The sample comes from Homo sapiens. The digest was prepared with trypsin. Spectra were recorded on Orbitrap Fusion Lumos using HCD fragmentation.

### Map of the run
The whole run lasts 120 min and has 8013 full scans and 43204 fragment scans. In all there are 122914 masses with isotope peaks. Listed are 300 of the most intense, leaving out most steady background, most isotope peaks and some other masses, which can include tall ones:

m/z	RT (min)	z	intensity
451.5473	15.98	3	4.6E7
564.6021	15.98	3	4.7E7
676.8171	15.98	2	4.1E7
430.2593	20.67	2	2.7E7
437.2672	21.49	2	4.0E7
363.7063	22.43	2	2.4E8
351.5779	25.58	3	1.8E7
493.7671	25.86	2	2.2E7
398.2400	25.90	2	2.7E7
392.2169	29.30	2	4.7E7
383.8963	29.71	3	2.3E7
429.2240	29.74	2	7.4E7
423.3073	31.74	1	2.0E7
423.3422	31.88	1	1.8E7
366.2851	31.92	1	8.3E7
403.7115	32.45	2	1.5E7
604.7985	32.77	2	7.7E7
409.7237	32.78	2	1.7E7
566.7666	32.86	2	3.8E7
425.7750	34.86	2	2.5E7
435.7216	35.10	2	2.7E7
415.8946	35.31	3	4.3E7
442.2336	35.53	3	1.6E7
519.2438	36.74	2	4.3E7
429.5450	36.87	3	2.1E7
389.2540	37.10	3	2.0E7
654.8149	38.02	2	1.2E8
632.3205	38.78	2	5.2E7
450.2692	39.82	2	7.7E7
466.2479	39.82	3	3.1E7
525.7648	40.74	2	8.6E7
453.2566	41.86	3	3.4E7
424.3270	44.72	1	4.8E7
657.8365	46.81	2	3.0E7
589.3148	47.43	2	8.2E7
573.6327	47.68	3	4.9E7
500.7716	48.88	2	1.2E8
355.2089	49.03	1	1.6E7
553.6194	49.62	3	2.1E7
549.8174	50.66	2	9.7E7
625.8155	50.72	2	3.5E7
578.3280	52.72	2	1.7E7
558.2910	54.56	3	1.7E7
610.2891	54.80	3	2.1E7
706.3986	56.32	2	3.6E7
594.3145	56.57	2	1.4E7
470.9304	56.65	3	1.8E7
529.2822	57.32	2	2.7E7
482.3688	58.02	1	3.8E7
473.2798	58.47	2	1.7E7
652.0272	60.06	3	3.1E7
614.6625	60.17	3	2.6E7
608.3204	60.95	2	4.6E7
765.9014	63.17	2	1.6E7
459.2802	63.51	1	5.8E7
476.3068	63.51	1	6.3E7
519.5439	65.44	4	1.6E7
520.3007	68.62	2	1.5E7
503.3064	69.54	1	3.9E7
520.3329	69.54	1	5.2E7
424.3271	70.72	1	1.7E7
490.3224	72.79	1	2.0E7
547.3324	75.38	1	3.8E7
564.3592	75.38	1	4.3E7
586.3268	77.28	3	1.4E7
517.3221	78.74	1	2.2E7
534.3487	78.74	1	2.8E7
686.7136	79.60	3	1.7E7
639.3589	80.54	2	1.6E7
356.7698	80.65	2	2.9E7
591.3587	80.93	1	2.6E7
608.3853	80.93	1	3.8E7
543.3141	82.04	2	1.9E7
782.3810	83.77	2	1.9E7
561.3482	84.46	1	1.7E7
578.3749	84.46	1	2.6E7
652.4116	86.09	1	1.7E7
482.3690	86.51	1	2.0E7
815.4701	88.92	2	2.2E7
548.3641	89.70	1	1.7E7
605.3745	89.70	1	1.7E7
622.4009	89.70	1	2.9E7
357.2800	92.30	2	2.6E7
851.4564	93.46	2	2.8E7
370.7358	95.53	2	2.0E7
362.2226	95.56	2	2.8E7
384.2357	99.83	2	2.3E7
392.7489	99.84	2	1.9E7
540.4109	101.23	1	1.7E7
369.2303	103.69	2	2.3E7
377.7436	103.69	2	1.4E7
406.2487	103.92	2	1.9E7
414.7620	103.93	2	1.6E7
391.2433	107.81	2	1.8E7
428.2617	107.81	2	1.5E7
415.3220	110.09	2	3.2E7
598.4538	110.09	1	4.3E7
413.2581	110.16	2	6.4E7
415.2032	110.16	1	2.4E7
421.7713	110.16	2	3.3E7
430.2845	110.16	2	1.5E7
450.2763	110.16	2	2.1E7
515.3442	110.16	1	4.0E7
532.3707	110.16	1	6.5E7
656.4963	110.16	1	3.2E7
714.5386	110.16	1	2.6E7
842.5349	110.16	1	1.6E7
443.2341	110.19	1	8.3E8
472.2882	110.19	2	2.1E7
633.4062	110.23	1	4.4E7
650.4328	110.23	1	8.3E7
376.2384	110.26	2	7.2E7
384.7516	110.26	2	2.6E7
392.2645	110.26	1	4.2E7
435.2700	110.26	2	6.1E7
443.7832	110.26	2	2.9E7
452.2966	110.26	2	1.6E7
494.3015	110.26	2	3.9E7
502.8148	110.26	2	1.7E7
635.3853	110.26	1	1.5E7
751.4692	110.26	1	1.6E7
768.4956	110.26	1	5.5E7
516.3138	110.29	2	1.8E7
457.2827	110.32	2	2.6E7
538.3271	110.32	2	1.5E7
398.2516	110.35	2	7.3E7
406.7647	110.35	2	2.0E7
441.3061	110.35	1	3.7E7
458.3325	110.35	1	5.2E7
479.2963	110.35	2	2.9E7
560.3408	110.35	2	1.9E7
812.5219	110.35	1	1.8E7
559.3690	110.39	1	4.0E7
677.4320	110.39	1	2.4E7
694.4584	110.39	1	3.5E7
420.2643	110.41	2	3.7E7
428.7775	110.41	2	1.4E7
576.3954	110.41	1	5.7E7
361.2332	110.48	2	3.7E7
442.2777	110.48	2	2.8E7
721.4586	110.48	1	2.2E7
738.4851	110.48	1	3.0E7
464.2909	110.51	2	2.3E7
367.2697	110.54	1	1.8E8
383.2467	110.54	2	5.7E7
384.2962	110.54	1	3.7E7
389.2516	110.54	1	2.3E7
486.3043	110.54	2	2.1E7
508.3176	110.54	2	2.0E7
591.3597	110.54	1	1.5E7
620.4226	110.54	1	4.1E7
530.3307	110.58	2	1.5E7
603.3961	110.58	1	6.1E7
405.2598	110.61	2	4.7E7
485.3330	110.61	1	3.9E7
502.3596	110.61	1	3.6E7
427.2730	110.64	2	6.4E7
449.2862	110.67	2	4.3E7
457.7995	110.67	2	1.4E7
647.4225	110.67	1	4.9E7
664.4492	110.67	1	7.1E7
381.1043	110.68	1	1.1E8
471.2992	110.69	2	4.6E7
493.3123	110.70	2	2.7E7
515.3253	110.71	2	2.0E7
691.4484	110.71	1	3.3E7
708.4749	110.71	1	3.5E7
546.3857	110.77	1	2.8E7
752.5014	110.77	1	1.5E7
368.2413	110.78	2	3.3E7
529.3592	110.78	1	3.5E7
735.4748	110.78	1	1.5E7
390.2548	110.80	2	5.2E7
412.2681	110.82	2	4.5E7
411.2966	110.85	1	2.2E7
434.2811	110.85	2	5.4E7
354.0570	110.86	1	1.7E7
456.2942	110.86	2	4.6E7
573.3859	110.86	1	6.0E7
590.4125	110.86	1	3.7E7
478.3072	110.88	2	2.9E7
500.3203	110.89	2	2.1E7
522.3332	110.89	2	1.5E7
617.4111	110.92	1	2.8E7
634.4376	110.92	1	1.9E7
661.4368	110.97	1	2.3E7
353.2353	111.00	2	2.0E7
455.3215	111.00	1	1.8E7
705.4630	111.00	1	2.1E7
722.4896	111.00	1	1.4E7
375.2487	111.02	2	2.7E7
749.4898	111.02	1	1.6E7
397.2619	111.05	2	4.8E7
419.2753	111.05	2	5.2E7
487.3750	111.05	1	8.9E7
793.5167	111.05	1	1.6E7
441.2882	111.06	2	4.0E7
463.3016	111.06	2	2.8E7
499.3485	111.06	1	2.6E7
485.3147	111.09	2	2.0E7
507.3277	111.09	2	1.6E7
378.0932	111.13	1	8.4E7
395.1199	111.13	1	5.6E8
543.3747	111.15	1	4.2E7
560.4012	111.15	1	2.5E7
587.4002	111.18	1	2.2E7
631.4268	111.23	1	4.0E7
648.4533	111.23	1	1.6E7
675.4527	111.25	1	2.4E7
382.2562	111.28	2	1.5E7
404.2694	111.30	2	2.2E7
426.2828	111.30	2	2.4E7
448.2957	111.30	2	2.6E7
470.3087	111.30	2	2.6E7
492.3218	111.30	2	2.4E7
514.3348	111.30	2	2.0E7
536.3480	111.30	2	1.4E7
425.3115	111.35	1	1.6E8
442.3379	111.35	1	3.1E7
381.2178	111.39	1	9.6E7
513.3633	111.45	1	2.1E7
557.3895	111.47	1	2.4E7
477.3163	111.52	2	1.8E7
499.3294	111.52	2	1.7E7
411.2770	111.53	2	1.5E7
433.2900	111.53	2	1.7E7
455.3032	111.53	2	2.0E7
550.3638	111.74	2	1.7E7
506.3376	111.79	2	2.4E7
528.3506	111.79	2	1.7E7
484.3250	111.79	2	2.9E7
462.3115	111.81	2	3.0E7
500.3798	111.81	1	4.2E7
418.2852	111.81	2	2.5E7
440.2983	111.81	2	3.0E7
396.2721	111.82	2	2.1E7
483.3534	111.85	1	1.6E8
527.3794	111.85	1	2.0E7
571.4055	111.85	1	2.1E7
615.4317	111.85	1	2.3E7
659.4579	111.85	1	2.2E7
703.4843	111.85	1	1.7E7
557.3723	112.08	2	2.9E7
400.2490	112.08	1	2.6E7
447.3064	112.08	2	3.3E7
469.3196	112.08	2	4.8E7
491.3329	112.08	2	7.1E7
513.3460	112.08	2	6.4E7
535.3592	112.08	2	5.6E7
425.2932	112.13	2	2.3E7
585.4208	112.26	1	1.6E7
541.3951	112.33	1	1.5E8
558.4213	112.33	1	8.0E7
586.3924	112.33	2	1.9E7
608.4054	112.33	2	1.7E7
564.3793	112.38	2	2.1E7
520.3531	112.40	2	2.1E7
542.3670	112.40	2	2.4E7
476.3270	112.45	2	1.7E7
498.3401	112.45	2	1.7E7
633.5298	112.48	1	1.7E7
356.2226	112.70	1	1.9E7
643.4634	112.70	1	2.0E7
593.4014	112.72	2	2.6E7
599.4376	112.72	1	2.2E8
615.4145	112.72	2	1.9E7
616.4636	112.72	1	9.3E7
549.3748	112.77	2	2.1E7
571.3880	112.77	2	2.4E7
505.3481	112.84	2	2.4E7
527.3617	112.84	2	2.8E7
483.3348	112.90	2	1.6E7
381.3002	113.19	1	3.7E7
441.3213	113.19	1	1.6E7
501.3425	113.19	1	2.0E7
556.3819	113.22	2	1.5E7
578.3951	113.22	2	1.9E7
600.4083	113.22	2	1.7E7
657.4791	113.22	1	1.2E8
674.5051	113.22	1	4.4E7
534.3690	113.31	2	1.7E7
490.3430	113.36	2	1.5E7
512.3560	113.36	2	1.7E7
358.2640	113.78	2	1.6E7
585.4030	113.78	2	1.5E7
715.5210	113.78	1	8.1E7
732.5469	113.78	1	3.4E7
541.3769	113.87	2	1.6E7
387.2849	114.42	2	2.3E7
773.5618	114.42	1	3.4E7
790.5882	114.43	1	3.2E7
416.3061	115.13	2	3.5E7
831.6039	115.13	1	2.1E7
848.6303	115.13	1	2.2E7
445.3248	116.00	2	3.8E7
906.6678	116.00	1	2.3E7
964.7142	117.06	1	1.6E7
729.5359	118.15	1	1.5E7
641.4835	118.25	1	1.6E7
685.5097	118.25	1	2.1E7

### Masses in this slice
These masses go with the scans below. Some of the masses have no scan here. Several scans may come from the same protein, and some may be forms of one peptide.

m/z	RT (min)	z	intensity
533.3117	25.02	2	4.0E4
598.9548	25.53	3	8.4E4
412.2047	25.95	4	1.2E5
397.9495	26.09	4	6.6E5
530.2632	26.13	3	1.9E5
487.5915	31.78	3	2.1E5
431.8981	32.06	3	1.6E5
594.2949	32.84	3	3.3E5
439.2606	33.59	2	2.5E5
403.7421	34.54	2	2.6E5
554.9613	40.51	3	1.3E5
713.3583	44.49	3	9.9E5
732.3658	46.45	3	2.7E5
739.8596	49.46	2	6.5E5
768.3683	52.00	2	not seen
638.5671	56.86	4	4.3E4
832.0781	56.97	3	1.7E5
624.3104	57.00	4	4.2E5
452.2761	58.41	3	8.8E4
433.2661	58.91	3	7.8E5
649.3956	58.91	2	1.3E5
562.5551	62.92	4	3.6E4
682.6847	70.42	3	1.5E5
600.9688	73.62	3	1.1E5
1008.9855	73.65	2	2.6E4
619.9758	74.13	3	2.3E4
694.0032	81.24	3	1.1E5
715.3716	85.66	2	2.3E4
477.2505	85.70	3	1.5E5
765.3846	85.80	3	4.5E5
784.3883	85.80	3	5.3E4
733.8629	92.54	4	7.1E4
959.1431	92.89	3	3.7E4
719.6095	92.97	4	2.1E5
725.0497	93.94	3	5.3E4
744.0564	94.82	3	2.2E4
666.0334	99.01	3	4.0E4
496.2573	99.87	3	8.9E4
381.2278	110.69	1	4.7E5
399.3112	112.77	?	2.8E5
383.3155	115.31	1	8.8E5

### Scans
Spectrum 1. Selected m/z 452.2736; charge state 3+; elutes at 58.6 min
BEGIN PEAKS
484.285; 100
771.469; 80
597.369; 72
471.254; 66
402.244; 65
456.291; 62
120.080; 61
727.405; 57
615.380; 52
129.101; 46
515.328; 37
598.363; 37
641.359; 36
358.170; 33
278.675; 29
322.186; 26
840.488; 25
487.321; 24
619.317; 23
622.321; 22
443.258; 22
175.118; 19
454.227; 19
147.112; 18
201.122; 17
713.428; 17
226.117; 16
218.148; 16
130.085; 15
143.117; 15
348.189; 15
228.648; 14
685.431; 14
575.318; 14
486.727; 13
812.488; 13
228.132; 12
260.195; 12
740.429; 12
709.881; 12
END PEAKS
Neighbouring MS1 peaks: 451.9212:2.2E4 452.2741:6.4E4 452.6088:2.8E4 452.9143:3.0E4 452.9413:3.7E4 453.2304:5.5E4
Fragment ions: 771.469 y7; 471.254 b4; 615.380 y5; 129.101 y1-H2O; 641.359 b6; 358.170 b3; 487.321 y4; 443.258 a4; 454.227 b4-NH3; 147.112 y1; 226.117 b2-NH3; 130.085 y1-NH3; 260.195 y2; 740.429 b7
Likeliest peptide: [+57.0215]-GKDLIGVQNLLK, probability 65%
Protein: Spectrin alpha chain, non-erythrocytic 1 (SPTAN1, Q13813), if the peptide is right

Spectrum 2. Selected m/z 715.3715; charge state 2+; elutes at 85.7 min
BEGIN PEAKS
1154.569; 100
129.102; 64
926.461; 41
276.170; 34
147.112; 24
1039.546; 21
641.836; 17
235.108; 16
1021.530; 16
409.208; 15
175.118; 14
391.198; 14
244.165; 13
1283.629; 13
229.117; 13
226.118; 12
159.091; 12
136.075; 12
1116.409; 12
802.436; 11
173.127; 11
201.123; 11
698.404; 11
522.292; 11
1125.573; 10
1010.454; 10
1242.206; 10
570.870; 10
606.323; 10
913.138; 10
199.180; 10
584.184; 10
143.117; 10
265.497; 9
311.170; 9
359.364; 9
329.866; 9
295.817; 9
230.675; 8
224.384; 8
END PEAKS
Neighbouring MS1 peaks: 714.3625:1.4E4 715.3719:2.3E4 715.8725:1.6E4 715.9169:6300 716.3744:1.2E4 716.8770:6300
Fragment ions: 1154.569 y9; 129.102 y1-H2O; 926.461 y7; 276.170 b2; 147.112 y1; 1039.546 y8; 641.836 y10(2+); 1021.530 b8; 409.208 y3; 391.198 b3; 1283.629 b10; 229.117 internal DI; 201.123 internal DI-CO; 522.292 y4
Likeliest peptide: FKDIFQEIFDK, probability 99%
Protein: Isocitrate dehydrogenase [NADP], mitochondrial (IDH2, P48735)

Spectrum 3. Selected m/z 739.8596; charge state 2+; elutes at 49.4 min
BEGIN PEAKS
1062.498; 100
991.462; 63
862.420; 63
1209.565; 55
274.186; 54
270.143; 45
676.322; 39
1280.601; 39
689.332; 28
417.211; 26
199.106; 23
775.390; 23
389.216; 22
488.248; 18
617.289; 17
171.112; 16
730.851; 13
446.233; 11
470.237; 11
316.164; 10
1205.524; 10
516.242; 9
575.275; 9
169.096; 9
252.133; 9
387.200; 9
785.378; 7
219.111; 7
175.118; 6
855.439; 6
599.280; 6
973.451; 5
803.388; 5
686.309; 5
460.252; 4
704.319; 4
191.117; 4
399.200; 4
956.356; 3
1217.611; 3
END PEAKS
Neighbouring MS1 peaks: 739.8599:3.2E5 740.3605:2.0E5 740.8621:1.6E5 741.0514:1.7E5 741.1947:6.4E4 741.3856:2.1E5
Fragment ions: 1062.498 y10; 991.462 y9; 862.420 y8; 1209.565 y11; 274.186 y2; 270.143 b3; 676.322 y6; 1280.601 y12; 689.332 y13(2+); 417.211 b4; 199.106 b2; 775.390 y7; 389.216 y3; 488.248 b5; 617.289 b6; 171.112 a2; 730.851 precursor-H2O(2+); 446.233 y4; 470.237 b5-H2O; 316.164 internal PAF; 1205.524 b12; 516.242 internal PAFAE; 575.275 y5; 169.096 internal PA; 252.133 b3-H2O; 387.200 internal PAFA; 785.378 b8-H2O; 219.111 internal AF; 175.118 y1; 599.280 b6-H2O; 973.451 y9-H2O; 803.388 b8; 686.309 b7-H2O; 460.252 a5; 704.319 b7; 191.117 internal AF-CO; 399.200 b4-H2O
Likeliest peptide: TPAFAESVTEGDVR, probability 99%
Protein: Dihydrolipoyllysine-residue succinyltransferase component of 2-oxoglutarate dehydrogenase complex, mitochondrial (DLST, P36957)

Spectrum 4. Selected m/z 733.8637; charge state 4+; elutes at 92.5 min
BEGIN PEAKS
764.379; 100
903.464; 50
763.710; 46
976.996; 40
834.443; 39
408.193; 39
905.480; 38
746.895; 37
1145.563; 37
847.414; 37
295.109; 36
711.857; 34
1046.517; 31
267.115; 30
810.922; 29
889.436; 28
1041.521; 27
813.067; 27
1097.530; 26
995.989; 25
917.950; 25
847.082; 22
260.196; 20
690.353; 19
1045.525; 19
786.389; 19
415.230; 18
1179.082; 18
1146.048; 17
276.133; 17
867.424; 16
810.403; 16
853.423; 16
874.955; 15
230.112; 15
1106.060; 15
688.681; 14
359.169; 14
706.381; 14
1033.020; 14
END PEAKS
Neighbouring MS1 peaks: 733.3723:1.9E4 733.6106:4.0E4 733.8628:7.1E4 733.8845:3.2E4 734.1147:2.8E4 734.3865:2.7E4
Fragment ions: 903.464 y16(2+); 976.996 y17(2+); 746.895 y13(2+); 810.922 y14(2+); 260.196 y2; 690.353 y12(2+); 786.389 y20(3+); 1179.082 y20(2+); 874.955 y15(2+); 230.112 b3; 359.169 b4-H2O
Likeliest peptide: AGTFQAFEQFGQQLLAH[+57.0215]GHYASPEIK, probability 15% or AGTFQAFEQFGQQLLAHGH[+57.0215]YASPEIK, probability 15%
The site of the modification is ambiguous.
Protein: Spectrin alpha chain, non-erythrocytic 1 (SPTAN1, Q13813), if the peptide is right

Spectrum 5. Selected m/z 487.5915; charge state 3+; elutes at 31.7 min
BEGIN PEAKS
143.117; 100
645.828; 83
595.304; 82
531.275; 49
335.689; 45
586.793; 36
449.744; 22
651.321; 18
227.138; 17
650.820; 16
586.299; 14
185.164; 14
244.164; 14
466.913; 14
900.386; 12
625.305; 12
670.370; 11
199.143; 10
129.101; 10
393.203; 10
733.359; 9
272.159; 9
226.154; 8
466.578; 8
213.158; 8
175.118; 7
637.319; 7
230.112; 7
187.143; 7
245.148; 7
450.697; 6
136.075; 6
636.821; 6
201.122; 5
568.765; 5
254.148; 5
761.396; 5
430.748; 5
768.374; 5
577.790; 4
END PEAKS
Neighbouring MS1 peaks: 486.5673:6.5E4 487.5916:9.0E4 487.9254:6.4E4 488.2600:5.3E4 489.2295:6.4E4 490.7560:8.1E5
Fragment ions: 143.117 a1; 645.828 y11(2+); 595.304 b10(2+); 531.275 y9(2+); 335.689 y6(2+); 449.744 y8(2+); 586.299 b10-H2O(2+); 244.164 a2; 670.370 y6; 393.203 y7(2+); 272.159 b2; 175.118 y1; 637.319 y11-NH3(2+); 230.112 internal TQ; 136.075 Y immonium; 636.821 y11-H2O(2+); 254.148 b2-H2O; 768.374 y7-NH3
Likeliest peptide: [+57.0215]-LTQYIDGQGRPR, probability 80%
Protein: Calcium/calmodulin-dependent protein kinase type II subunit beta (CAMK2B, Q13554) (or a close relative), if the peptide is right

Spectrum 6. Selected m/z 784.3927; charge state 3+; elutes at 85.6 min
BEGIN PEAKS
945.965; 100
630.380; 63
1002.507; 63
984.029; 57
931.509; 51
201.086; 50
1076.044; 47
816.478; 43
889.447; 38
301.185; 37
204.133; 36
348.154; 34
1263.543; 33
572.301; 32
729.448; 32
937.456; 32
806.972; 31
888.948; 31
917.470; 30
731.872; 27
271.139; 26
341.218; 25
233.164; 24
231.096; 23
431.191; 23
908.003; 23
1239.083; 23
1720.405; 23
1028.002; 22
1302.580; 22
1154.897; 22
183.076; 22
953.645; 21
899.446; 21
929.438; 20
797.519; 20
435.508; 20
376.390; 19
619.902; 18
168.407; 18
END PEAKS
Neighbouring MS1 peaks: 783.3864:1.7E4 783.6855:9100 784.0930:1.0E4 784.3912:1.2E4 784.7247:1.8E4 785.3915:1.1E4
Fragment ions: 945.965 y17(2+); 630.380 y5; 1002.507 y18(2+); 931.509 y8; 201.086 b2; 1076.044 y19(2+); 816.478 y7; 889.447 y16(2+) 13C; 204.133 y1; 348.154 b3; 729.448 y6; 937.456 y17-NH3(2+); 888.948 y16(2+); 231.096 internal TE; 183.076 b2-H2O
Likeliest peptide: EAFLNTEDKGDSLDSVEALIK[+57.0215], probability 30% or EAFLNTEDKGDSLDSVE[+57.0215]ALIK, probability 5%
The site of the modification is ambiguous.
Protein: Spectrin alpha chain, non-erythrocytic 1 (SPTAN1, Q13813), if the peptide is right

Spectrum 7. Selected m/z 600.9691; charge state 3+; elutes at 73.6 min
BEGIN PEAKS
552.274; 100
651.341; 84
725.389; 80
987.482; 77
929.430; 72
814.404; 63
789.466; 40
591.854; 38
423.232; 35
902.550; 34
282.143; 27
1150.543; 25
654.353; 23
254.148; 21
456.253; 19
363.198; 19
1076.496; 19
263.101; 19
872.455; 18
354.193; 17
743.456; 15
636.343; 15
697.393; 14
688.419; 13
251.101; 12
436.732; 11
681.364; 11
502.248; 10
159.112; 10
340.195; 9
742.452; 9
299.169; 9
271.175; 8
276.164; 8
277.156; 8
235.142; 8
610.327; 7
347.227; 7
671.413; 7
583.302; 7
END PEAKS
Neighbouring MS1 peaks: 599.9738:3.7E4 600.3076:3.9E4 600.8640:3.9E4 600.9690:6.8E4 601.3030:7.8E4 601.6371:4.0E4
Fragment ions: 552.274 y4; 651.341 y5; 725.389 b7; 987.482 b9; 929.430 y7; 814.404 y6; 423.232 y3; 1150.543 b10; 654.353 b6; 456.253 b4; 363.198 b7(2+); 1076.496 y8; 263.101 internal FD; 872.455 b8; 354.193 b7-H2O(2+); 636.343 b6-H2O; 697.393 a7; 436.732 b8(2+); 276.164 y2; 277.156 b5(2+)
Likeliest peptide: GRELPTAFDYVEFTR, probability 99%
Protein: Spectrin alpha chain, non-erythrocytic 1 (SPTAN1, Q13813)

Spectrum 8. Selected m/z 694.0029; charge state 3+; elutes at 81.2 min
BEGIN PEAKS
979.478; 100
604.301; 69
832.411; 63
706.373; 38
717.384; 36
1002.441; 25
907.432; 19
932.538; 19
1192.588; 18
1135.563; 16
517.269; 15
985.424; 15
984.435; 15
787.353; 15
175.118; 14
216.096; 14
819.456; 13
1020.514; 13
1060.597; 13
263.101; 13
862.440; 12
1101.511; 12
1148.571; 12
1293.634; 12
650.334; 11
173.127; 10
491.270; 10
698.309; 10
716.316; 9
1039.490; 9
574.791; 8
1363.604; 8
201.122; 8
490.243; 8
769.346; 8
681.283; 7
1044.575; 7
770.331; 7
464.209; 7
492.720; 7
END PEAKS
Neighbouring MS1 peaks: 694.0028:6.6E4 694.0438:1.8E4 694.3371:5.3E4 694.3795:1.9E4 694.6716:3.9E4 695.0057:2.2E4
Fragment ions: 979.478 y8; 604.301 y5; 832.411 y7; 717.384 y6; 1002.441 b12; 1192.588 y11; 1135.563 y10; 517.269 y4; 984.435 b12-H2O; 787.353 b9; 175.118 y1; 216.096 b2; 263.101 internal FD; 1101.511 b13; 1293.634 y12; 173.127 internal IS-CO; 698.309 b8-H2O; 716.316 b8; 1363.604 b15; 201.122 internal IS; 490.243 y8(2+); 769.346 b9-H2O
Likeliest peptide: [+57.0215]-GTGGVDTAATGGVFDISNLDR, probability 50%
Protein: Creatine kinase U-type, mitochondrial (CKMT1A, P12532), if the peptide is right

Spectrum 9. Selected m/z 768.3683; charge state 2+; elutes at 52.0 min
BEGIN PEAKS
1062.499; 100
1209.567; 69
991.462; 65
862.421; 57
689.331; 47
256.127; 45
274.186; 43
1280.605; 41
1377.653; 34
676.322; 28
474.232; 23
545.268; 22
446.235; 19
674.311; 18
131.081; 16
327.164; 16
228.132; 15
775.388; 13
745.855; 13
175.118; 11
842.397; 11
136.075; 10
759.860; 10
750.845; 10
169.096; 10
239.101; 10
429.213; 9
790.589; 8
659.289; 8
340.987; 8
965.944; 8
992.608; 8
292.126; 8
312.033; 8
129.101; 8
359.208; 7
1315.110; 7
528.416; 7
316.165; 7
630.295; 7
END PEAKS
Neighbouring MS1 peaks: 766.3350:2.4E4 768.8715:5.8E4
Compared with scan 3, the neutral mass is about 57.02 Da heavier. Shared peaks include scan 3's y6, y7, y8, y9, y10, y11, y12 and y13(2+). Moved by the same mass: that scan's b2 to 256.127, b3 to 327.164, b4 to 474.232, b5 to 545.268, b6 to 674.311.
Fragment ions: 1062.499 y10; 1209.567 y11; 991.462 y9; 862.421 y8; 689.331 y13(2+); 256.127 b2; 274.186 y2; 1280.605 y12; 1377.653 y13; 676.322 y6; 474.232 b4; 545.268 b5; 446.235 y4; 674.311 b6; 131.081 a1; 327.164 b3; 228.132 a2; 775.388 y7; 175.118 y1; 842.397 b8-H2O; 759.860 precursor-NH3(2+); 169.096 internal PA; 316.165 internal PAF
Likeliest peptide: [+57.0215]-TPAFAESVTEGDVR, probability 80%
Protein: Dihydrolipoyllysine-residue succinyltransferase component of 2-oxoglutarate dehydrogenase complex, mitochondrial (DLST, P36957), if the peptide is right

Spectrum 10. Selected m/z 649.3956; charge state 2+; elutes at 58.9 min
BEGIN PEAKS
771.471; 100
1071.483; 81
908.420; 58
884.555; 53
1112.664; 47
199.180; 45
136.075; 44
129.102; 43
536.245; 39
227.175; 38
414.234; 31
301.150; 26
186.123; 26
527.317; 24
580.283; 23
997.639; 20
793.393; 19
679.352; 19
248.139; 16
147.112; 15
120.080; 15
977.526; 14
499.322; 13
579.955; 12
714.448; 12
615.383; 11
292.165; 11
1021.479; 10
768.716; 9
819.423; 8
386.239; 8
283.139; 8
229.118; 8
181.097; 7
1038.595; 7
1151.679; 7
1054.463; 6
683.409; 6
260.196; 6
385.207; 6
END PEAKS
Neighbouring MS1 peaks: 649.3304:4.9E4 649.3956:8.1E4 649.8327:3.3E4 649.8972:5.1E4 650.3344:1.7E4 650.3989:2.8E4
Fragment ions: 771.471 y7; 884.555 y8; 1112.664 y10; 199.180 internal LI-CO; 129.102 y1-H2O; 227.175 internal LI; 414.234 b4; 301.150 b3; 186.123 b2; 527.317 b5; 997.639 y9; 147.112 y1; 499.322 y9(2+); 714.448 y6; 615.383 y5; 386.239 y7(2+); 283.139 b3-H2O; 229.118 internal DL; 1038.595 b10; 1151.679 b11; 683.409 b7; 260.196 y2
Likeliest peptide: GKDLIGVQNLLK, probability 99%
Protein: Spectrin alpha chain, non-erythrocytic 1 (SPTAN1, Q13813)

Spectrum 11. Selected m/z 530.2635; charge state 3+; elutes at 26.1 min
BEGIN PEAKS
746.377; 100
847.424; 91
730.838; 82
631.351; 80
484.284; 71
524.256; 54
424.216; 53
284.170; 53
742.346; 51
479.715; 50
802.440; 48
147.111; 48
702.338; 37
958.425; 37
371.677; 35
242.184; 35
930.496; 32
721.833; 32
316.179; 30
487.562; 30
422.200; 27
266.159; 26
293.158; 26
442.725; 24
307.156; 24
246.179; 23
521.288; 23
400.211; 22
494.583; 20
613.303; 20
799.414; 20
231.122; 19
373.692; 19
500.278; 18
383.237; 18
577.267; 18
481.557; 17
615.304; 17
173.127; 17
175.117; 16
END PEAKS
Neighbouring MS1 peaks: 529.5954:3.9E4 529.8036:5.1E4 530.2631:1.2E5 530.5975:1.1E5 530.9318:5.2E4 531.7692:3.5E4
Fragment ions: 746.377 y6; 847.424 y7; 730.838 y12(2+); 631.351 y5; 484.284 y4; 524.256 precursor-H2O(3+); 424.216 y7(2+); 284.170 y2; 742.346 b6; 479.715 b8(2+); 147.111 y1; 958.425 b8; 371.677 b6(2+); 721.833 b12(2+); 316.179 y5(2+); 487.562 y12(3+); 422.200 b7(2+); 266.159 b2; 307.156 b5(2+); 613.303 b5; 373.692 y6(2+); 383.237 y3
Likeliest peptide: KHEAFETDFTVHK, probability 99%
Protein: Spectrin alpha chain, non-erythrocytic 1 (SPTAN1, Q13813)

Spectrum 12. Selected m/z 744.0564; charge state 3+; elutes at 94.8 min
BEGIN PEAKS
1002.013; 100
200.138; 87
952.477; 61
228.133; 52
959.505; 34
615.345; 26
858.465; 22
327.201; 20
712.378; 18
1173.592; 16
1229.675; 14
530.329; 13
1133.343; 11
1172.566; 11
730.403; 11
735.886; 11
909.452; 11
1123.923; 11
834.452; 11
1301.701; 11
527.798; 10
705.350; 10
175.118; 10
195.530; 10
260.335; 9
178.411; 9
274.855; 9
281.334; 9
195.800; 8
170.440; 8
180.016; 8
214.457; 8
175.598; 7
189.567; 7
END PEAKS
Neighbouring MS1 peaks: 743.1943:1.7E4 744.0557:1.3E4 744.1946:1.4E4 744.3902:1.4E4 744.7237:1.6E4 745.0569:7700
Fragment ions: 1002.013 y19(2+); 200.138 a2; 952.477 y18(2+); 228.133 b2; 959.505 y9; 858.465 y8; 327.201 b3; 1173.592 y11; 530.329 y4; 1172.566 b11; 730.403 y6; 1301.701 y12; 175.118 y1
Likeliest peptide: [+57.0215]-GLVSSDELAKDVTGAEALLER, probability 70%
Protein: Spectrin alpha chain, non-erythrocytic 1 (SPTAN1, Q13813), if the peptide is right

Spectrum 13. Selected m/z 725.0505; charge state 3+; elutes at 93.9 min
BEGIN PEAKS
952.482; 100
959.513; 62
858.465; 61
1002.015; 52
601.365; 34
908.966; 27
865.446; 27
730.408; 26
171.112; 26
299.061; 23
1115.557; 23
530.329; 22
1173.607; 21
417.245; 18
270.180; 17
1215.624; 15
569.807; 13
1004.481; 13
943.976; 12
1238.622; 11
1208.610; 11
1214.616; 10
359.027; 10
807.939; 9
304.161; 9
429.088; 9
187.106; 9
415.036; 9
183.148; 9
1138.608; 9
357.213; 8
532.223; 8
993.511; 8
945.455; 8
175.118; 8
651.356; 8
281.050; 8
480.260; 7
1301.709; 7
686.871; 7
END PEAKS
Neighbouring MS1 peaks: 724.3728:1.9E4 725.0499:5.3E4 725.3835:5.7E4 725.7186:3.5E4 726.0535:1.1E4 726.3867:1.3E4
Fragment ions: 952.482 y18(2+); 959.513 y9; 858.465 y8; 1002.015 y19(2+); 601.365 y5; 908.966 y17(2+); 865.446 y16(2+); 730.408 y6; 171.112 b2; 1115.557 b11; 530.329 y4; 1173.607 y11; 417.245 y3; 270.180 b3; 1215.624 b12 13C; 943.976 y18-NH3(2+); 1214.616 b12; 807.939 y15(2+); 304.161 y2; 187.106 internal VS; 357.213 b4; 993.511 y19-NH3(2+); 175.118 y1; 651.356 y12(2+); 480.260 y9(2+); 1301.709 y12; 686.871 y13(2+)
Likeliest peptide: GLVSSDELAKDVTGAEALLER, probability 99%
Protein: Spectrin alpha chain, non-erythrocytic 1 (SPTAN1, Q13813)

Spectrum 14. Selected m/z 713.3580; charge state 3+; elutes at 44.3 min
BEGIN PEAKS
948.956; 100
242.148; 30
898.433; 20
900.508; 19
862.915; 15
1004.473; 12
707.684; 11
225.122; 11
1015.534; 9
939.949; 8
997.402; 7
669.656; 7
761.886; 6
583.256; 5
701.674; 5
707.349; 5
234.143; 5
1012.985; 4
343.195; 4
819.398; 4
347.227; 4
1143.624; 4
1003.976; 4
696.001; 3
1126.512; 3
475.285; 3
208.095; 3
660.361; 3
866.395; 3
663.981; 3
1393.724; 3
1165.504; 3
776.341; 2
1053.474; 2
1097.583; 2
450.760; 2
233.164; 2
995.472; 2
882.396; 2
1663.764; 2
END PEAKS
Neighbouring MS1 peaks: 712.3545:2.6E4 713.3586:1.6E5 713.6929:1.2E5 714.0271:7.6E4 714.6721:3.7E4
Fragment ions: 948.956 y17(2+); 242.148 b2; 898.433 y16(2+); 900.508 y8; 862.915 y15(2+); 1004.473 y18-NH3(2+); 707.684 precursor-NH3(3+); 225.122 b2-NH3; 1015.534 y9; 939.949 y17-H2O(2+); 761.886 y13(2+); 707.349 precursor-H2O(3+); 234.143 y2; 1012.985 y18(2+); 343.195 b3; 819.398 y14(2+); 347.227 y3; 1143.624 y10; 1003.976 y18-H2O(2+); 475.285 y4; 1393.724 y12; 450.760 y8(2+); 1663.764 b15
Likeliest peptide: LQTASDESYKDPTNIQLSK, probability 99%
Protein: a variant or close relative of Spectrin alpha chain, non-erythrocytic 1 (SPTAN1, Q13813)

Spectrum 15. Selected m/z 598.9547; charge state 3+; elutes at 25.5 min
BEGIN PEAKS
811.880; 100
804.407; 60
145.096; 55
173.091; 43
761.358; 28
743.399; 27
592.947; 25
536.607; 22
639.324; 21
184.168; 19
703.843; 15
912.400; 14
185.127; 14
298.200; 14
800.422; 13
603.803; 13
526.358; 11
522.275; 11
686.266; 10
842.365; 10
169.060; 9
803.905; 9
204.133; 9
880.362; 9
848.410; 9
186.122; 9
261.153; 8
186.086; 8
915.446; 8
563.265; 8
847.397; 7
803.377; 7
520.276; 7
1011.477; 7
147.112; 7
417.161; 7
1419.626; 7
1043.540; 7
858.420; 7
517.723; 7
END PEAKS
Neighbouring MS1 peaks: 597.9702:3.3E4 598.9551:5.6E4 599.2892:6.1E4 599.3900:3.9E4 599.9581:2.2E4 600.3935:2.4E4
Fragment ions: 811.880 y14(2+); 145.096 a2; 173.091 b2; 761.358 y13(2+); 743.399 y7; 592.947 precursor-H2O(3+); 639.324 y11(2+); 703.843 y12(2+); 603.803 y10(2+); 522.275 y9(2+); 204.133 y2; 186.122 y2-H2O; 186.086 internal QG; 915.446 y8; 847.397 y15(2+); 147.112 y1; 417.161 internal ATDE; 1043.540 y9; 517.723 b9-H2O(2+)
Likeliest peptide: TATDEAYKD[+57.0215]PSNLQGK, probability 40% or TATDEAYK[+57.0215]DPSNLQGK, probability 25% or TATDEAYKDPSNLQGK[+57.0215], probability 10%
The site of the modification is ambiguous.
Protein: Spectrin alpha chain, non-erythrocytic 1 (SPTAN1, Q13813), if the peptide is right

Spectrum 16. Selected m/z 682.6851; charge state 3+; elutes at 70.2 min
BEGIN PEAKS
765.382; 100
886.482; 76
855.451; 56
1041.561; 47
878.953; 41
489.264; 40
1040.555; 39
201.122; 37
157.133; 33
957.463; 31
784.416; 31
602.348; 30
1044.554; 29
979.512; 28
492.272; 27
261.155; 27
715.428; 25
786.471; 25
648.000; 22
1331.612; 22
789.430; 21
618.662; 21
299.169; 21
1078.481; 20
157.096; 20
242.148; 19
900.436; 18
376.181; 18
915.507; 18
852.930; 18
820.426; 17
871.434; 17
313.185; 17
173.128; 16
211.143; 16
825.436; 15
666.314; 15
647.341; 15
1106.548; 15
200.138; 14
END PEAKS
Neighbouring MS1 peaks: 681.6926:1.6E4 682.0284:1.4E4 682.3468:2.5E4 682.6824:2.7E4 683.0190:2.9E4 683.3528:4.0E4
Fragment ions: 855.451 b8; 489.264 y4; 784.416 b7; 602.348 y5; 1044.554 y9; 261.155 y2; 715.428 y6; 786.471 y7; 1331.612 b12; 242.148 internal LGA; 376.181 y3; 915.507 y8; 313.185 internal LGAA; 666.314 b12(2+)
Likeliest peptide: [+57.0215]-KIEDLGAAM[+15.9949]EEALILDNK, probability 35% or K[+57.0215]IEDLGAAM[+15.9949]EEALILDNK, probability 10% or KIED[+57.0215]LGAAM[+15.9949]EEALILDNK, probability 5% or KIE[+57.0215]DLGAAM[+15.9949]EEALILDNK, probability 5%
The site of the modification is ambiguous.
Protein: Spectrin alpha chain, non-erythrocytic 1 (SPTAN1, Q13813), if the peptide is right

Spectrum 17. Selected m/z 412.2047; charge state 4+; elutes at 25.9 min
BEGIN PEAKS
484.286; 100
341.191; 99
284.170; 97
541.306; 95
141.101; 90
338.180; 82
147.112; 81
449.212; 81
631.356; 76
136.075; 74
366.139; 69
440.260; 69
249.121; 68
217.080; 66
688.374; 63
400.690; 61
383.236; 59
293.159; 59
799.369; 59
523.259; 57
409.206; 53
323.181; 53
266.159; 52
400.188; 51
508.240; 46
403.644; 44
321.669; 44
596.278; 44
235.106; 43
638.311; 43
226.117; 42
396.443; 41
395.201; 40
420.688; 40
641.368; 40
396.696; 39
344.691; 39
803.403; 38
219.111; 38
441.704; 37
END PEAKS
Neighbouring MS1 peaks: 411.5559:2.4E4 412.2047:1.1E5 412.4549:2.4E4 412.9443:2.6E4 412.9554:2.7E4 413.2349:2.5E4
Relative to scan 11, the neutral mass is about 57.02 Da heavier. Recurring here: that scan's b2 and y1. Shifted by that mass, divided by the ion's charge: scan 11's y2 to 341.191, y3 to 440.260, y4 to 541.306, y5 to 688.374, y5(2+) to 344.691.
Fragment ions: 341.191 y2; 541.306 y4; 147.112 y1; 449.212 b4-NH3; 440.260 y3; 688.374 y5; 323.181 y2-H2O; 266.159 b2; 508.240 y8-H2O(2+); 596.278 b5-NH3; 395.201 b3; 344.691 y5(2+); 803.403 y6
Likeliest peptide: KHEAFETDFTVH[+57.0215]K, probability 70%
Protein: Spectrin alpha chain, non-erythrocytic 1 (SPTAN1, Q13813), if the peptide is right

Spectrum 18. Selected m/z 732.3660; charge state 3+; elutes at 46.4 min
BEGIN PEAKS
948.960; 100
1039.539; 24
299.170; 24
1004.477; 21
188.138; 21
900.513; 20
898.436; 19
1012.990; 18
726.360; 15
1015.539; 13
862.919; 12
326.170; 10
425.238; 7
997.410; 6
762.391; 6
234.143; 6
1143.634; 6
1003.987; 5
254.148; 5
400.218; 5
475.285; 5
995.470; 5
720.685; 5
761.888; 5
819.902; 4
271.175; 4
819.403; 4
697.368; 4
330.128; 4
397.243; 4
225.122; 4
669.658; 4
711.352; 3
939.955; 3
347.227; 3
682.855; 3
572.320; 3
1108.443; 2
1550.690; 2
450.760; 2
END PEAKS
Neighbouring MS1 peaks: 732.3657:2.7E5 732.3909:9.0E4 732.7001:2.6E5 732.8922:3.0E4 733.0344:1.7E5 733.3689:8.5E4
Against scan 14, the neutral mass is about 57.02 Da heavier. The peaks in common include that scan's y9, y10, y13(2+), y14(2+), y15(2+), y16(2+), y17(2+) and y18(2+). Shifted by that mass: scan 14's b2 to 299.170, b3 to 400.218.
Fragment ions: 948.960 y17(2+); 299.170 b2; 1004.477 y18-NH3(2+); 900.513 y8; 898.436 y16(2+); 1012.990 y18(2+); 726.360 precursor-H2O(3+); 1015.539 y9; 862.919 y15(2+); 762.391 y13(2+) 13C; 234.143 y2; 1143.634 y10; 1003.987 y18-H2O(2+); 400.218 b3; 475.285 y4; 761.888 y13(2+); 819.902 y14(2+) 13C; 271.175 a2; 819.403 y14(2+); 697.368 y12(2+); 939.955 y17-H2O(2+); 347.227 y3; 572.320 y10(2+); 450.760 y8(2+)
Likeliest peptide: [+57.0215]-LQTASDESYKDPTNIQLSK, probability 75%
Protein: a variant or close relative of Spectrin alpha chain, non-erythrocytic 1 (SPTAN1, Q13813), if the peptide is right

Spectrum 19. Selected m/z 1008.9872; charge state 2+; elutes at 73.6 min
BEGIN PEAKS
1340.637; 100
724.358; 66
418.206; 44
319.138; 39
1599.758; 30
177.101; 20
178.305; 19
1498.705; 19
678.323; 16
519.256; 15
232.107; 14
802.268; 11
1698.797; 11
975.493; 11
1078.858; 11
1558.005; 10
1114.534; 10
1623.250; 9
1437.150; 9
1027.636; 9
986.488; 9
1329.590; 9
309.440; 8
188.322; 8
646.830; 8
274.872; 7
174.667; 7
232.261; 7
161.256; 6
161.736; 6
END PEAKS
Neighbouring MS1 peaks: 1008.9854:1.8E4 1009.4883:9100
Fragment ions: 1340.637 y11; 724.358 y6; 418.206 b3; 319.138 b2; 1599.758 y14; 177.101 a1; 1498.705 y13; 519.256 b4; 1114.534 y9; 986.488 y8
Likeliest peptide: [+57.0215]-FNVTGTPEQYVPYSTTR, probability 40%
Protein: NADH dehydrogenase [ubiquinone] 1 alpha subcomplex subunit 12 (NDUFA12, Q9UI09), if the peptide is right

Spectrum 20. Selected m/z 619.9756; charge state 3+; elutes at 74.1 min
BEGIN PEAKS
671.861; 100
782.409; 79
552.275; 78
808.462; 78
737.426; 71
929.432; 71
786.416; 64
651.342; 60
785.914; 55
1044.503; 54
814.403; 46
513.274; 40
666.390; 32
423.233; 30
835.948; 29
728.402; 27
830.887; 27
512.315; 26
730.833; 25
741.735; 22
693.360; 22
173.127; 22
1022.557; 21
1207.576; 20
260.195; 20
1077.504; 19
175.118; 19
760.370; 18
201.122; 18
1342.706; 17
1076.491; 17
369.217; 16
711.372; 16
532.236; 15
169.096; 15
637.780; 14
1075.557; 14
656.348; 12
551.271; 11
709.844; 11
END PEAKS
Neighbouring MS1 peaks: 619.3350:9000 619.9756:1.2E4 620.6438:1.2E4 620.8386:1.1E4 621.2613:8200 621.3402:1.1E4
Against scan 7, the neutral mass is about 57.02 Da heavier. Recurring here: scan 7's y3, y4, y5, y6, y7 and y8. Shifted by that mass: scan 7's b4 to 513.274, b6 to 711.372, b7 to 782.409, b9 to 1044.503, b10 to 1207.576.
Fragment ions: 782.409 b7; 552.275 y4; 929.432 y7; 651.342 y5; 1044.503 b9; 814.403 y6; 513.274 b4; 423.233 y3; 693.360 b6-H2O; 1207.576 b10; 175.118 y1; 1076.491 y8; 711.372 b6; 532.236 internal PTAFD
Likeliest peptide: [+57.0215]-GRELPTAFDYVEFTR, probability 55% or GRE[+57.0215]LPTAFDYVEFTR, probability 10%
The site of the modification is ambiguous.
Protein: Spectrin alpha chain, non-erythrocytic 1 (SPTAN1, Q13813), if the peptide is right

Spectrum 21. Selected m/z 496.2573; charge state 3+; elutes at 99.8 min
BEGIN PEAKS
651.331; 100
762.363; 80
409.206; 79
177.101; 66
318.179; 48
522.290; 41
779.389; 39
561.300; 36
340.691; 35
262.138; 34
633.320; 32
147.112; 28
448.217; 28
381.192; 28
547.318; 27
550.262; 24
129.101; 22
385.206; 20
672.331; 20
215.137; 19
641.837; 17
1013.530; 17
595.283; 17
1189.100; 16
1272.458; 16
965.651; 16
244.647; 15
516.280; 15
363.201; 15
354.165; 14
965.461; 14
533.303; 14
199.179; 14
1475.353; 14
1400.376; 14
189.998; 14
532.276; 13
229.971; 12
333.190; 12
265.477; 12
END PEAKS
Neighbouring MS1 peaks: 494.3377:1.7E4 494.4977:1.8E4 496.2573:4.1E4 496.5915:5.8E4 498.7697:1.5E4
Against scan 2, this peptide measures about 57.02 Da heavier. Shared peaks include scan 2's y1, y3, y4 and y10(2+). Moved by the same mass: scan 2's b2 to 333.190, b3 to 448.217.
Fragment ions: 651.331 y5; 762.363 y6-NH3; 409.206 y3; 177.101 a1; 522.290 y4; 779.389 y6; 561.300 b4; 262.138 y2; 633.320 y5-H2O; 147.112 y1; 448.217 b3; 381.192 y6-H2O(2+); 129.101 y1-H2O; 641.837 y10(2+); 965.461 b7; 533.303 a4; 333.190 b2
Likeliest peptide: [+57.0215]-FKDIFQEIFDK, probability 85%
Protein: Isocitrate dehydrogenase [NADP], mitochondrial (IDH2, P48735)

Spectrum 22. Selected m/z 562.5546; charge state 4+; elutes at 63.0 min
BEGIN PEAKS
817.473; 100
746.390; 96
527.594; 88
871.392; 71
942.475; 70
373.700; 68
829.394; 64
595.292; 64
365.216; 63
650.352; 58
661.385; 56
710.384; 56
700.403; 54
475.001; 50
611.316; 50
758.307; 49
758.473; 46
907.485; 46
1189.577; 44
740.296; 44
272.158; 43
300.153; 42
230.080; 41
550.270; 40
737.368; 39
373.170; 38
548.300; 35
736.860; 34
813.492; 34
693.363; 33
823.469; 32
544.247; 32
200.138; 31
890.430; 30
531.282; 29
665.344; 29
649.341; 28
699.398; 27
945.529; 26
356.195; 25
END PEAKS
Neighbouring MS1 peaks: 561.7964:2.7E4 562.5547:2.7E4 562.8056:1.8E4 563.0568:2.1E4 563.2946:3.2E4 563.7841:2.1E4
Fragment ions: 817.473 y8; 595.292 b11(2+); 661.385 y6; 1189.577 b11; 272.158 a2; 300.153 b2; 548.300 y5; 945.529 y9
Likeliest peptide: [+57.0215]-LEAELAAHEPAIQGVLDTGKK, probability 20% or LE[+57.0215]AELAAHEPAIQGVLDTGKK, probability 10%
The site of the modification is ambiguous.
Protein: Spectrin alpha chain, non-erythrocytic 1 (SPTAN1, Q13813), if the peptide is right

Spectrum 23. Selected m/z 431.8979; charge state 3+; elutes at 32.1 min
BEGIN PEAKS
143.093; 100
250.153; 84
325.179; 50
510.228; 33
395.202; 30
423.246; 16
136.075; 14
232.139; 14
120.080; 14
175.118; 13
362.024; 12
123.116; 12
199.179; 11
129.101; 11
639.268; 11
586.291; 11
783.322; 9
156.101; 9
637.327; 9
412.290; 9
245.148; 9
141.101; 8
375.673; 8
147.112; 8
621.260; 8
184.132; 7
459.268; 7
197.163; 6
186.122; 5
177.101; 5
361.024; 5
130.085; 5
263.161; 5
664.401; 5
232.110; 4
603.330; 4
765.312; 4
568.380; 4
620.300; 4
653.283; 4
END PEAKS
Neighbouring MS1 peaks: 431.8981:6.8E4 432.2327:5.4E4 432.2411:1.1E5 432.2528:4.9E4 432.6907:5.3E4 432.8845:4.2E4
Fragment ions: 510.228 y4; 395.202 y3; 136.075 Y immonium; 232.139 y2; 175.118 y1; 639.268 y5; 783.322 y7; 412.290 b3; 141.101 b2-H2O(2+); 621.260 y5-H2O; 186.122 b1; 765.312 y7-H2O; 568.380 b5
Likeliest peptide: [+57.0215]-KLLVGSEDYGR, probability 80% or K[+57.0215]LLVGSEDYGR, probability 5%
The site of the modification is ambiguous.
Protein: Spectrin alpha chain, non-erythrocytic 1 (SPTAN1, Q13813)

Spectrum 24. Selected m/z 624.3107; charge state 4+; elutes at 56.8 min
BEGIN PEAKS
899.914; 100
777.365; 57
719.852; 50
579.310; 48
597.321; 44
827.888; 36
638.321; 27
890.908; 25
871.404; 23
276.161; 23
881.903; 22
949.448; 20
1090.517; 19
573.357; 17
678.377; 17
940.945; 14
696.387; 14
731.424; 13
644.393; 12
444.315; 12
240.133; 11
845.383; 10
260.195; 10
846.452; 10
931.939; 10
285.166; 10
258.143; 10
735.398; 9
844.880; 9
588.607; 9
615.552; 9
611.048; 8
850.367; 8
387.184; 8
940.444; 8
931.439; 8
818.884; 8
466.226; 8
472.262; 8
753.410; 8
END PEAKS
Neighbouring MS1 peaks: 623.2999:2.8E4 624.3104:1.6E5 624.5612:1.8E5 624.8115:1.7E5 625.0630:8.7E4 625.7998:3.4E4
Fragment ions: 899.914 y17(2+); 777.365 y14(2+); 719.852 y13(2+); 579.310 b5-H2O; 597.321 b5; 827.888 y15(2+); 638.321 y12(2+); 890.908 y17-H2O(2+); 871.404 y16(2+); 949.448 y18(2+); 1090.517 y10; 573.357 y5; 678.377 b6-H2O; 940.945 y18-H2O(2+) 13C; 696.387 b6; 731.424 y7; 644.393 y6; 444.315 y4; 240.133 b2-H2O; 260.195 y2; 846.452 y8; 258.143 b2; 735.398 b7-H2O; 387.184 b3; 940.444 y18-H2O(2+); 818.884 y15-H2O(2+); 466.226 b4-H2O; 753.410 b7
Likeliest peptide: EKEPIVGSTDYGKDEDSAEALLK, probability 99%
Protein: Spectrin alpha chain, non-erythrocytic 1 (SPTAN1, Q13813)

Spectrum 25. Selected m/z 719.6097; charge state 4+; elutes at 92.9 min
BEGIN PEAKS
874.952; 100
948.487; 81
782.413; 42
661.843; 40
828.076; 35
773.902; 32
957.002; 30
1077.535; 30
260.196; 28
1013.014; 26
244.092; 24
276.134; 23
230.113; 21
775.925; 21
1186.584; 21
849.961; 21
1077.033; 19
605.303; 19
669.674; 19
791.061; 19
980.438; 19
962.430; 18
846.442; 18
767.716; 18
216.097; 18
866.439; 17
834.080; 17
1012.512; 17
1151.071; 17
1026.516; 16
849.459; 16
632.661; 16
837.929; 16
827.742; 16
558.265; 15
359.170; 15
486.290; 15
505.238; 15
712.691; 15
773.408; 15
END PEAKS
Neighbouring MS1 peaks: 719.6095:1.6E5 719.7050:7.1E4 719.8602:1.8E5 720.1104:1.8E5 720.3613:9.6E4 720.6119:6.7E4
Fragment ions: 874.952 y16(2+); 948.487 y17(2+); 782.413 y14(2+); 661.843 y12(2+); 773.902 y14-NH3(2+); 1077.535 y19(2+) 13C; 260.196 y2; 1013.014 y18(2+) 13C; 276.134 internal FQ; 230.113 b3; 1077.033 y19(2+); 605.303 y11(2+); 791.061 y21(3+); 980.438 b9; 962.430 b9-H2O; 846.442 y15(2+); 866.439 y16-NH3(2+); 1012.512 y18(2+); 632.661 y17(3+); 837.929 y15-NH3(2+); 558.265 b6-H2O; 359.170 b4-H2O; 486.290 y4; 505.238 b5; 773.408 y14-H2O(2+)
Likeliest peptide: AGTFQAFEQFGQQLLAHGHYASPEIK, probability 90%
Protein: Spectrin alpha chain, non-erythrocytic 1 (SPTAN1, Q13813)

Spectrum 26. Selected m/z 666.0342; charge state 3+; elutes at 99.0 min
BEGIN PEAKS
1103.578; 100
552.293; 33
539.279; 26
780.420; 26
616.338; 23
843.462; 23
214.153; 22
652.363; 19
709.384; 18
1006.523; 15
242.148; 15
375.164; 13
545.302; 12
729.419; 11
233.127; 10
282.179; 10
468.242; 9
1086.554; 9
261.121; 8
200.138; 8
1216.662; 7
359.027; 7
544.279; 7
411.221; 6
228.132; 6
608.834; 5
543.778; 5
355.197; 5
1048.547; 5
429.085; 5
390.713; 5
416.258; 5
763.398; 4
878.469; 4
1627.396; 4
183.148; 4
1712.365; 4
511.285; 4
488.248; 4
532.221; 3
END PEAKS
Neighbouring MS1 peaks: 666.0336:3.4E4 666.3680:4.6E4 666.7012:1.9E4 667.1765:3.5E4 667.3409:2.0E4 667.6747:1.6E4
Fragment ions: 1103.578 y9; 552.293 y9(2+); 539.279 internal PLAEGA; 780.420 b8; 616.338 y5; 843.462 y7; 214.153 a2; 652.363 b6; 709.384 b7; 1006.523 y8; 242.148 b2; 375.164 internal PYN; 545.302 y4; 729.419 y6; 233.127 internal PY-CO; 282.179 internal APL; 468.242 internal PLAEG; 1086.554 y9-NH3; 261.121 internal PY; 200.138 internal NL-CO; 1216.662 y10; 544.279 y9-NH3(2+) 13C; 411.221 internal PLAE; 228.132 internal NL; 608.834 y10(2+); 543.778 y9-NH3(2+); 416.258 y3; 488.248 internal LPYN
Likeliest peptide: [+57.0215]-IAPLAEGALPYNLAELQR, probability 65% or IAPLAE[+57.0215]GALPYNLAELQR, probability 5%
The site of the modification is ambiguous.
Protein: Electrogenic aspartate/glutamate antiporter SLC25A12, mitochondrial (SLC25A12, O75746), if the peptide is right

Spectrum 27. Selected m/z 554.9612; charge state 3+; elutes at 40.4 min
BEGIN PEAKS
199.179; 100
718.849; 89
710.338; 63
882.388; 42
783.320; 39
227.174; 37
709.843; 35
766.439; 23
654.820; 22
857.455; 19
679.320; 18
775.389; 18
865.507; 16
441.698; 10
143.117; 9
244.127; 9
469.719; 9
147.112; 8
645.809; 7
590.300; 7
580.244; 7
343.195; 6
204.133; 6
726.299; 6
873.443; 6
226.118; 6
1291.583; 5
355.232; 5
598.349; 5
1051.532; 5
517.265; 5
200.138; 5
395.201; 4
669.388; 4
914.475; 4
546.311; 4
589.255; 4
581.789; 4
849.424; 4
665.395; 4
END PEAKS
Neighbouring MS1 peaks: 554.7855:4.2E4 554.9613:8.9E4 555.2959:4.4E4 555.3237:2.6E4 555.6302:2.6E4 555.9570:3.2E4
Fragment ions: 199.179 a2; 718.849 y11(2+); 710.338 y11-NH3(2+); 227.174 b2; 709.843 y11-H2O(2+); 654.820 y10(2+); 857.455 y7; 775.389 y12(2+); 147.112 y1; 590.300 y9(2+); 580.244 internal QEQH[+57.0215]; 355.232 b3; 1051.532 y8; 517.265 y8-H2O(2+); 581.789 y9-NH3(2+)
Likeliest peptide: LIQEQH[+57.0215]PEEELIK, probability 65%
Protein: Spectrin alpha chain, non-erythrocytic 1 (SPTAN1, Q13813), if the peptide is right

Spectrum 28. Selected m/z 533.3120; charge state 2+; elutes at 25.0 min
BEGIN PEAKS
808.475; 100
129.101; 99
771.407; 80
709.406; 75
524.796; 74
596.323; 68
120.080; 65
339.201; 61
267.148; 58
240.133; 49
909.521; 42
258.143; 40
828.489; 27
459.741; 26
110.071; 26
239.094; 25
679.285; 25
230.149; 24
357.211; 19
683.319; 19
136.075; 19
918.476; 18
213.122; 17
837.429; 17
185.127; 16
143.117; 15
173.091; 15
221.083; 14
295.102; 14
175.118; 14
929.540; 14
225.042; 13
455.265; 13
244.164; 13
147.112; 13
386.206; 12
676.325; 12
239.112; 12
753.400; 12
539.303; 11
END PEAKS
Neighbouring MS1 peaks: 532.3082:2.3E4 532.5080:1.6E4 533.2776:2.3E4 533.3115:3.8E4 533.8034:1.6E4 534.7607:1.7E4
Fragment ions: 808.475 y7; 129.101 a1; 709.406 y6; 524.796 precursor-NH3(2+); 596.323 y5; 339.201 b3-H2O; 240.133 b2-H2O; 909.521 y8; 258.143 b2; 110.071 H immonium; 230.149 a2; 357.211 b3; 175.118 y1; 455.265 y8(2+); 539.303 y4
Likeliest peptide: [+57.0215]-VTVLGHVQR, probability 80%
Protein: ATP-dependent 6-phosphofructokinase, muscle type (PFKM, P08237) (or a close relative), if the peptide is right

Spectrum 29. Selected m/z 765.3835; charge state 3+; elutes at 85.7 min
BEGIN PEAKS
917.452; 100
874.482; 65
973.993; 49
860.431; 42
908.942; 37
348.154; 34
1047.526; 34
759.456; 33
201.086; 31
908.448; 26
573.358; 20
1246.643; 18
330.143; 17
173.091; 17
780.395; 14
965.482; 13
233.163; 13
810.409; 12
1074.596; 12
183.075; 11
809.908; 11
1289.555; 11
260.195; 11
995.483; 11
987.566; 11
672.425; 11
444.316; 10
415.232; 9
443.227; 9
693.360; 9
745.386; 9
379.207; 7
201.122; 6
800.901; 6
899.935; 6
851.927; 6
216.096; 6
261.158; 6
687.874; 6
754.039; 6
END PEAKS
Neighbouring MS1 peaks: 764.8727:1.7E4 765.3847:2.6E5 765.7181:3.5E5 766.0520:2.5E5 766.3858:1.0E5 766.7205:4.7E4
Fragment ions: 917.452 y17(2+); 874.482 y8; 973.993 y18(2+); 860.431 y16(2+); 908.942 y17-NH3(2+); 348.154 b3; 1047.526 y19(2+); 759.456 y7; 201.086 b2; 908.448 y17-H2O(2+); 573.358 y5; 1246.643 y12; 330.143 b3-H2O; 173.091 a2; 965.482 y18-NH3(2+); 233.163 internal FL-CO; 810.409 y15(2+) 13C; 1074.596 y10; 183.075 b2-H2O; 809.908 y15(2+); 1289.555 b12-H2O; 260.195 y2; 987.566 y9; 672.425 y6; 444.316 y4; 443.227 b4-H2O; 745.386 y14(2+); 800.901 y15-H2O(2+); 216.096 internal NT; 261.158 internal FL; 687.874 y13(2+)
Likeliest peptide: EAFLNTEDKGDSLDSVEALIK, probability 99%
Protein: Spectrin alpha chain, non-erythrocytic 1 (SPTAN1, Q13813)
Likely co-fragmented peptide: LSFTSVGSITSGYSQSSQVFGR (3+), giving 201.122 b2; 379.207 y3; 693.360 y6; 780.395 y7; 995.483 y9

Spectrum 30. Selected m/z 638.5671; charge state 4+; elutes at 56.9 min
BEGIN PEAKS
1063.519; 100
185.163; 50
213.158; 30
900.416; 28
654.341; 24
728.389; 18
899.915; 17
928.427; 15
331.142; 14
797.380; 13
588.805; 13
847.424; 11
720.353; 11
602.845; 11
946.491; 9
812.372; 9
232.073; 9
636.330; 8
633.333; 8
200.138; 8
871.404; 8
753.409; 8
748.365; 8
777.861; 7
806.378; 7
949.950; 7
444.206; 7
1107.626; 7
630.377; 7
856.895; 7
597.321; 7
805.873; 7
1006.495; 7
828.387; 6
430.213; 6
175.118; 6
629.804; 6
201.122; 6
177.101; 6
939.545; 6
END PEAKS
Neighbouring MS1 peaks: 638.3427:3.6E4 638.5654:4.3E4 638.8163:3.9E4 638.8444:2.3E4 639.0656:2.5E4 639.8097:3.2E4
Fragment ions: none
Likeliest peptide: unknown

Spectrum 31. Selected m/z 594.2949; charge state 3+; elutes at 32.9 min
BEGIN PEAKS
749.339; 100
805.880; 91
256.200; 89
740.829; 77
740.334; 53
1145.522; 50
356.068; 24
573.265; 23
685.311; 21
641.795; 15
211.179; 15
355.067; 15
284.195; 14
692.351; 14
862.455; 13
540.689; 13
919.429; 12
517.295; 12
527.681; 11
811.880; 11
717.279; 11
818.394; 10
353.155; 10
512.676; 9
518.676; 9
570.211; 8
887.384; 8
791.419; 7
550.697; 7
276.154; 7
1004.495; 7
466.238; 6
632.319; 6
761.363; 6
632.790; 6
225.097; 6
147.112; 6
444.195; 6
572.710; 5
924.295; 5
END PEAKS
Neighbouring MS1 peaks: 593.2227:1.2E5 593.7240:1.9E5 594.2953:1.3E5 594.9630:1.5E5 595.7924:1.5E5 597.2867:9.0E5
Fragment ions: 749.339 y13(2+); 805.880 y14(2+); 256.200 a2; 740.829 y13-NH3(2+); 740.334 y13-H2O(2+); 1145.522 y10; 573.265 y10(2+); 685.311 y12(2+); 641.795 y11(2+); 284.195 b2; 919.429 y8; 517.295 y4; 353.155 internal QSH; 276.154 y2; 466.238 internal IQSH; 632.319 y5; 761.363 y6; 632.790 b11(2+); 225.097 internal SH; 147.112 y1
Likeliest peptide: [+57.0215]-LIQSHPESAEDLQEK, probability 75%
Protein: Spectrin alpha chain, non-erythrocytic 1 (SPTAN1, Q13813), if the peptide is right

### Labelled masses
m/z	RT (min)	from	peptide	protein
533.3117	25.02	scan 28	[+57.0215]-VTVLGHVQR (uncertain)	PFKM (or a close relative), if the peptide is right
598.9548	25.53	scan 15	TATDEAYKD[+57.0215]PSNLQGK (only a guess)	SPTAN1, if the peptide is right
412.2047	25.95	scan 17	KHEAFETDFTVH[+57.0215]K (uncertain)	SPTAN1, if the peptide is right
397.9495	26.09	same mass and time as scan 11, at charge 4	KHEAFETDFTVHK	SPTAN1
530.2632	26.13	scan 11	KHEAFETDFTVHK	SPTAN1
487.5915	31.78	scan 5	[+57.0215]-LTQYIDGQGRPR (uncertain)	CAMK2B (or a close relative), if the peptide is right
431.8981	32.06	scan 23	[+57.0215]-KLLVGSEDYGR (site uncertain)	SPTAN1
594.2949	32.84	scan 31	[+57.0215]-LIQSHPESAEDLQEK (uncertain)	SPTAN1, if the peptide is right
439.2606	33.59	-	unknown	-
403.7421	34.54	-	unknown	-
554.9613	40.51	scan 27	LIQEQH[+57.0215]PEEELIK (uncertain)	SPTAN1, if the peptide is right
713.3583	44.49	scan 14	LQTASDESYKDPTNIQLSK	a variant or close relative of SPTAN1
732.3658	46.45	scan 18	[+57.0215]-LQTASDESYKDPTNIQLSK (uncertain)	a variant or close relative of SPTAN1, if the peptide is right
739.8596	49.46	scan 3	TPAFAESVTEGDVR	DLST
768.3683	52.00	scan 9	[+57.0215]-TPAFAESVTEGDVR (uncertain)	DLST, if the peptide is right
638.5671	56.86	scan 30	unknown	-
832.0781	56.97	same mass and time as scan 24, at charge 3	EKEPIVGSTDYGKDEDSAEALLK	SPTAN1
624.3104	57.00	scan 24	EKEPIVGSTDYGKDEDSAEALLK	SPTAN1
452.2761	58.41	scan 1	[+57.0215]-GKDLIGVQNLLK (uncertain)	SPTAN1, if the peptide is right
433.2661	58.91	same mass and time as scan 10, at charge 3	GKDLIGVQNLLK	SPTAN1
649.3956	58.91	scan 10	GKDLIGVQNLLK	SPTAN1
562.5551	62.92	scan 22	[+57.0215]-LEAELAAHEPAIQGVLDTGKK (only a guess)	SPTAN1, if the peptide is right
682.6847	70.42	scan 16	[+57.0215]-KIEDLGAAM[+15.9949]EEALILDNK (only a guess)	SPTAN1, if the peptide is right
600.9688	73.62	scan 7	GRELPTAFDYVEFTR	SPTAN1
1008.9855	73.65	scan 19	[+57.0215]-FNVTGTPEQYVPYSTTR (only a guess)	NDUFA12, if the peptide is right
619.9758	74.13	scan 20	[+57.0215]-GRELPTAFDYVEFTR (uncertain)	SPTAN1, if the peptide is right
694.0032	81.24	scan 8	[+57.0215]-GTGGVDTAATGGVFDISNLDR (uncertain)	CKMT1A, if the peptide is right
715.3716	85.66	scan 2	FKDIFQEIFDK	IDH2
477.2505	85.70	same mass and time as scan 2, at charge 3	FKDIFQEIFDK	IDH2
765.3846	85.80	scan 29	EAFLNTEDKGDSLDSVEALIK	SPTAN1
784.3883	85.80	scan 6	EAFLNTEDKGDSLDSVEALIK[+57.0215] (only a guess)	SPTAN1, if the peptide is right
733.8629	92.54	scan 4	AGTFQAFEQFGQQLLAH[+57.0215]GHYASPEIK (only a guess)	SPTAN1, if the peptide is right
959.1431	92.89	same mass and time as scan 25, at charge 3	AGTFQAFEQFGQQLLAHGHYASPEIK	SPTAN1
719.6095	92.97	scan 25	AGTFQAFEQFGQQLLAHGHYASPEIK	SPTAN1
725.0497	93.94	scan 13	GLVSSDELAKDVTGAEALLER	SPTAN1
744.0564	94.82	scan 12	[+57.0215]-GLVSSDELAKDVTGAEALLER (uncertain)	SPTAN1, if the peptide is right
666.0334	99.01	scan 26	[+57.0215]-IAPLAEGALPYNLAELQR (uncertain)	SLC25A12, if the peptide is right
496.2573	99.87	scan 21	[+57.0215]-FKDIFQEIFDK	IDH2
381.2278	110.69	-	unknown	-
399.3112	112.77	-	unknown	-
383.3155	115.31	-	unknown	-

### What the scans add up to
- Scans 7, 10, 11, 13, 14, 23, 24, 25 and 29: 9 peptides of Spectrin alpha chain, non-erythrocytic 1 (SPTAN1, Q13813) or of its close relatives. Scans 1, 4, 6, 12, 15, 16, 17, 18, 20, 22, 27 and 31 may belong here too.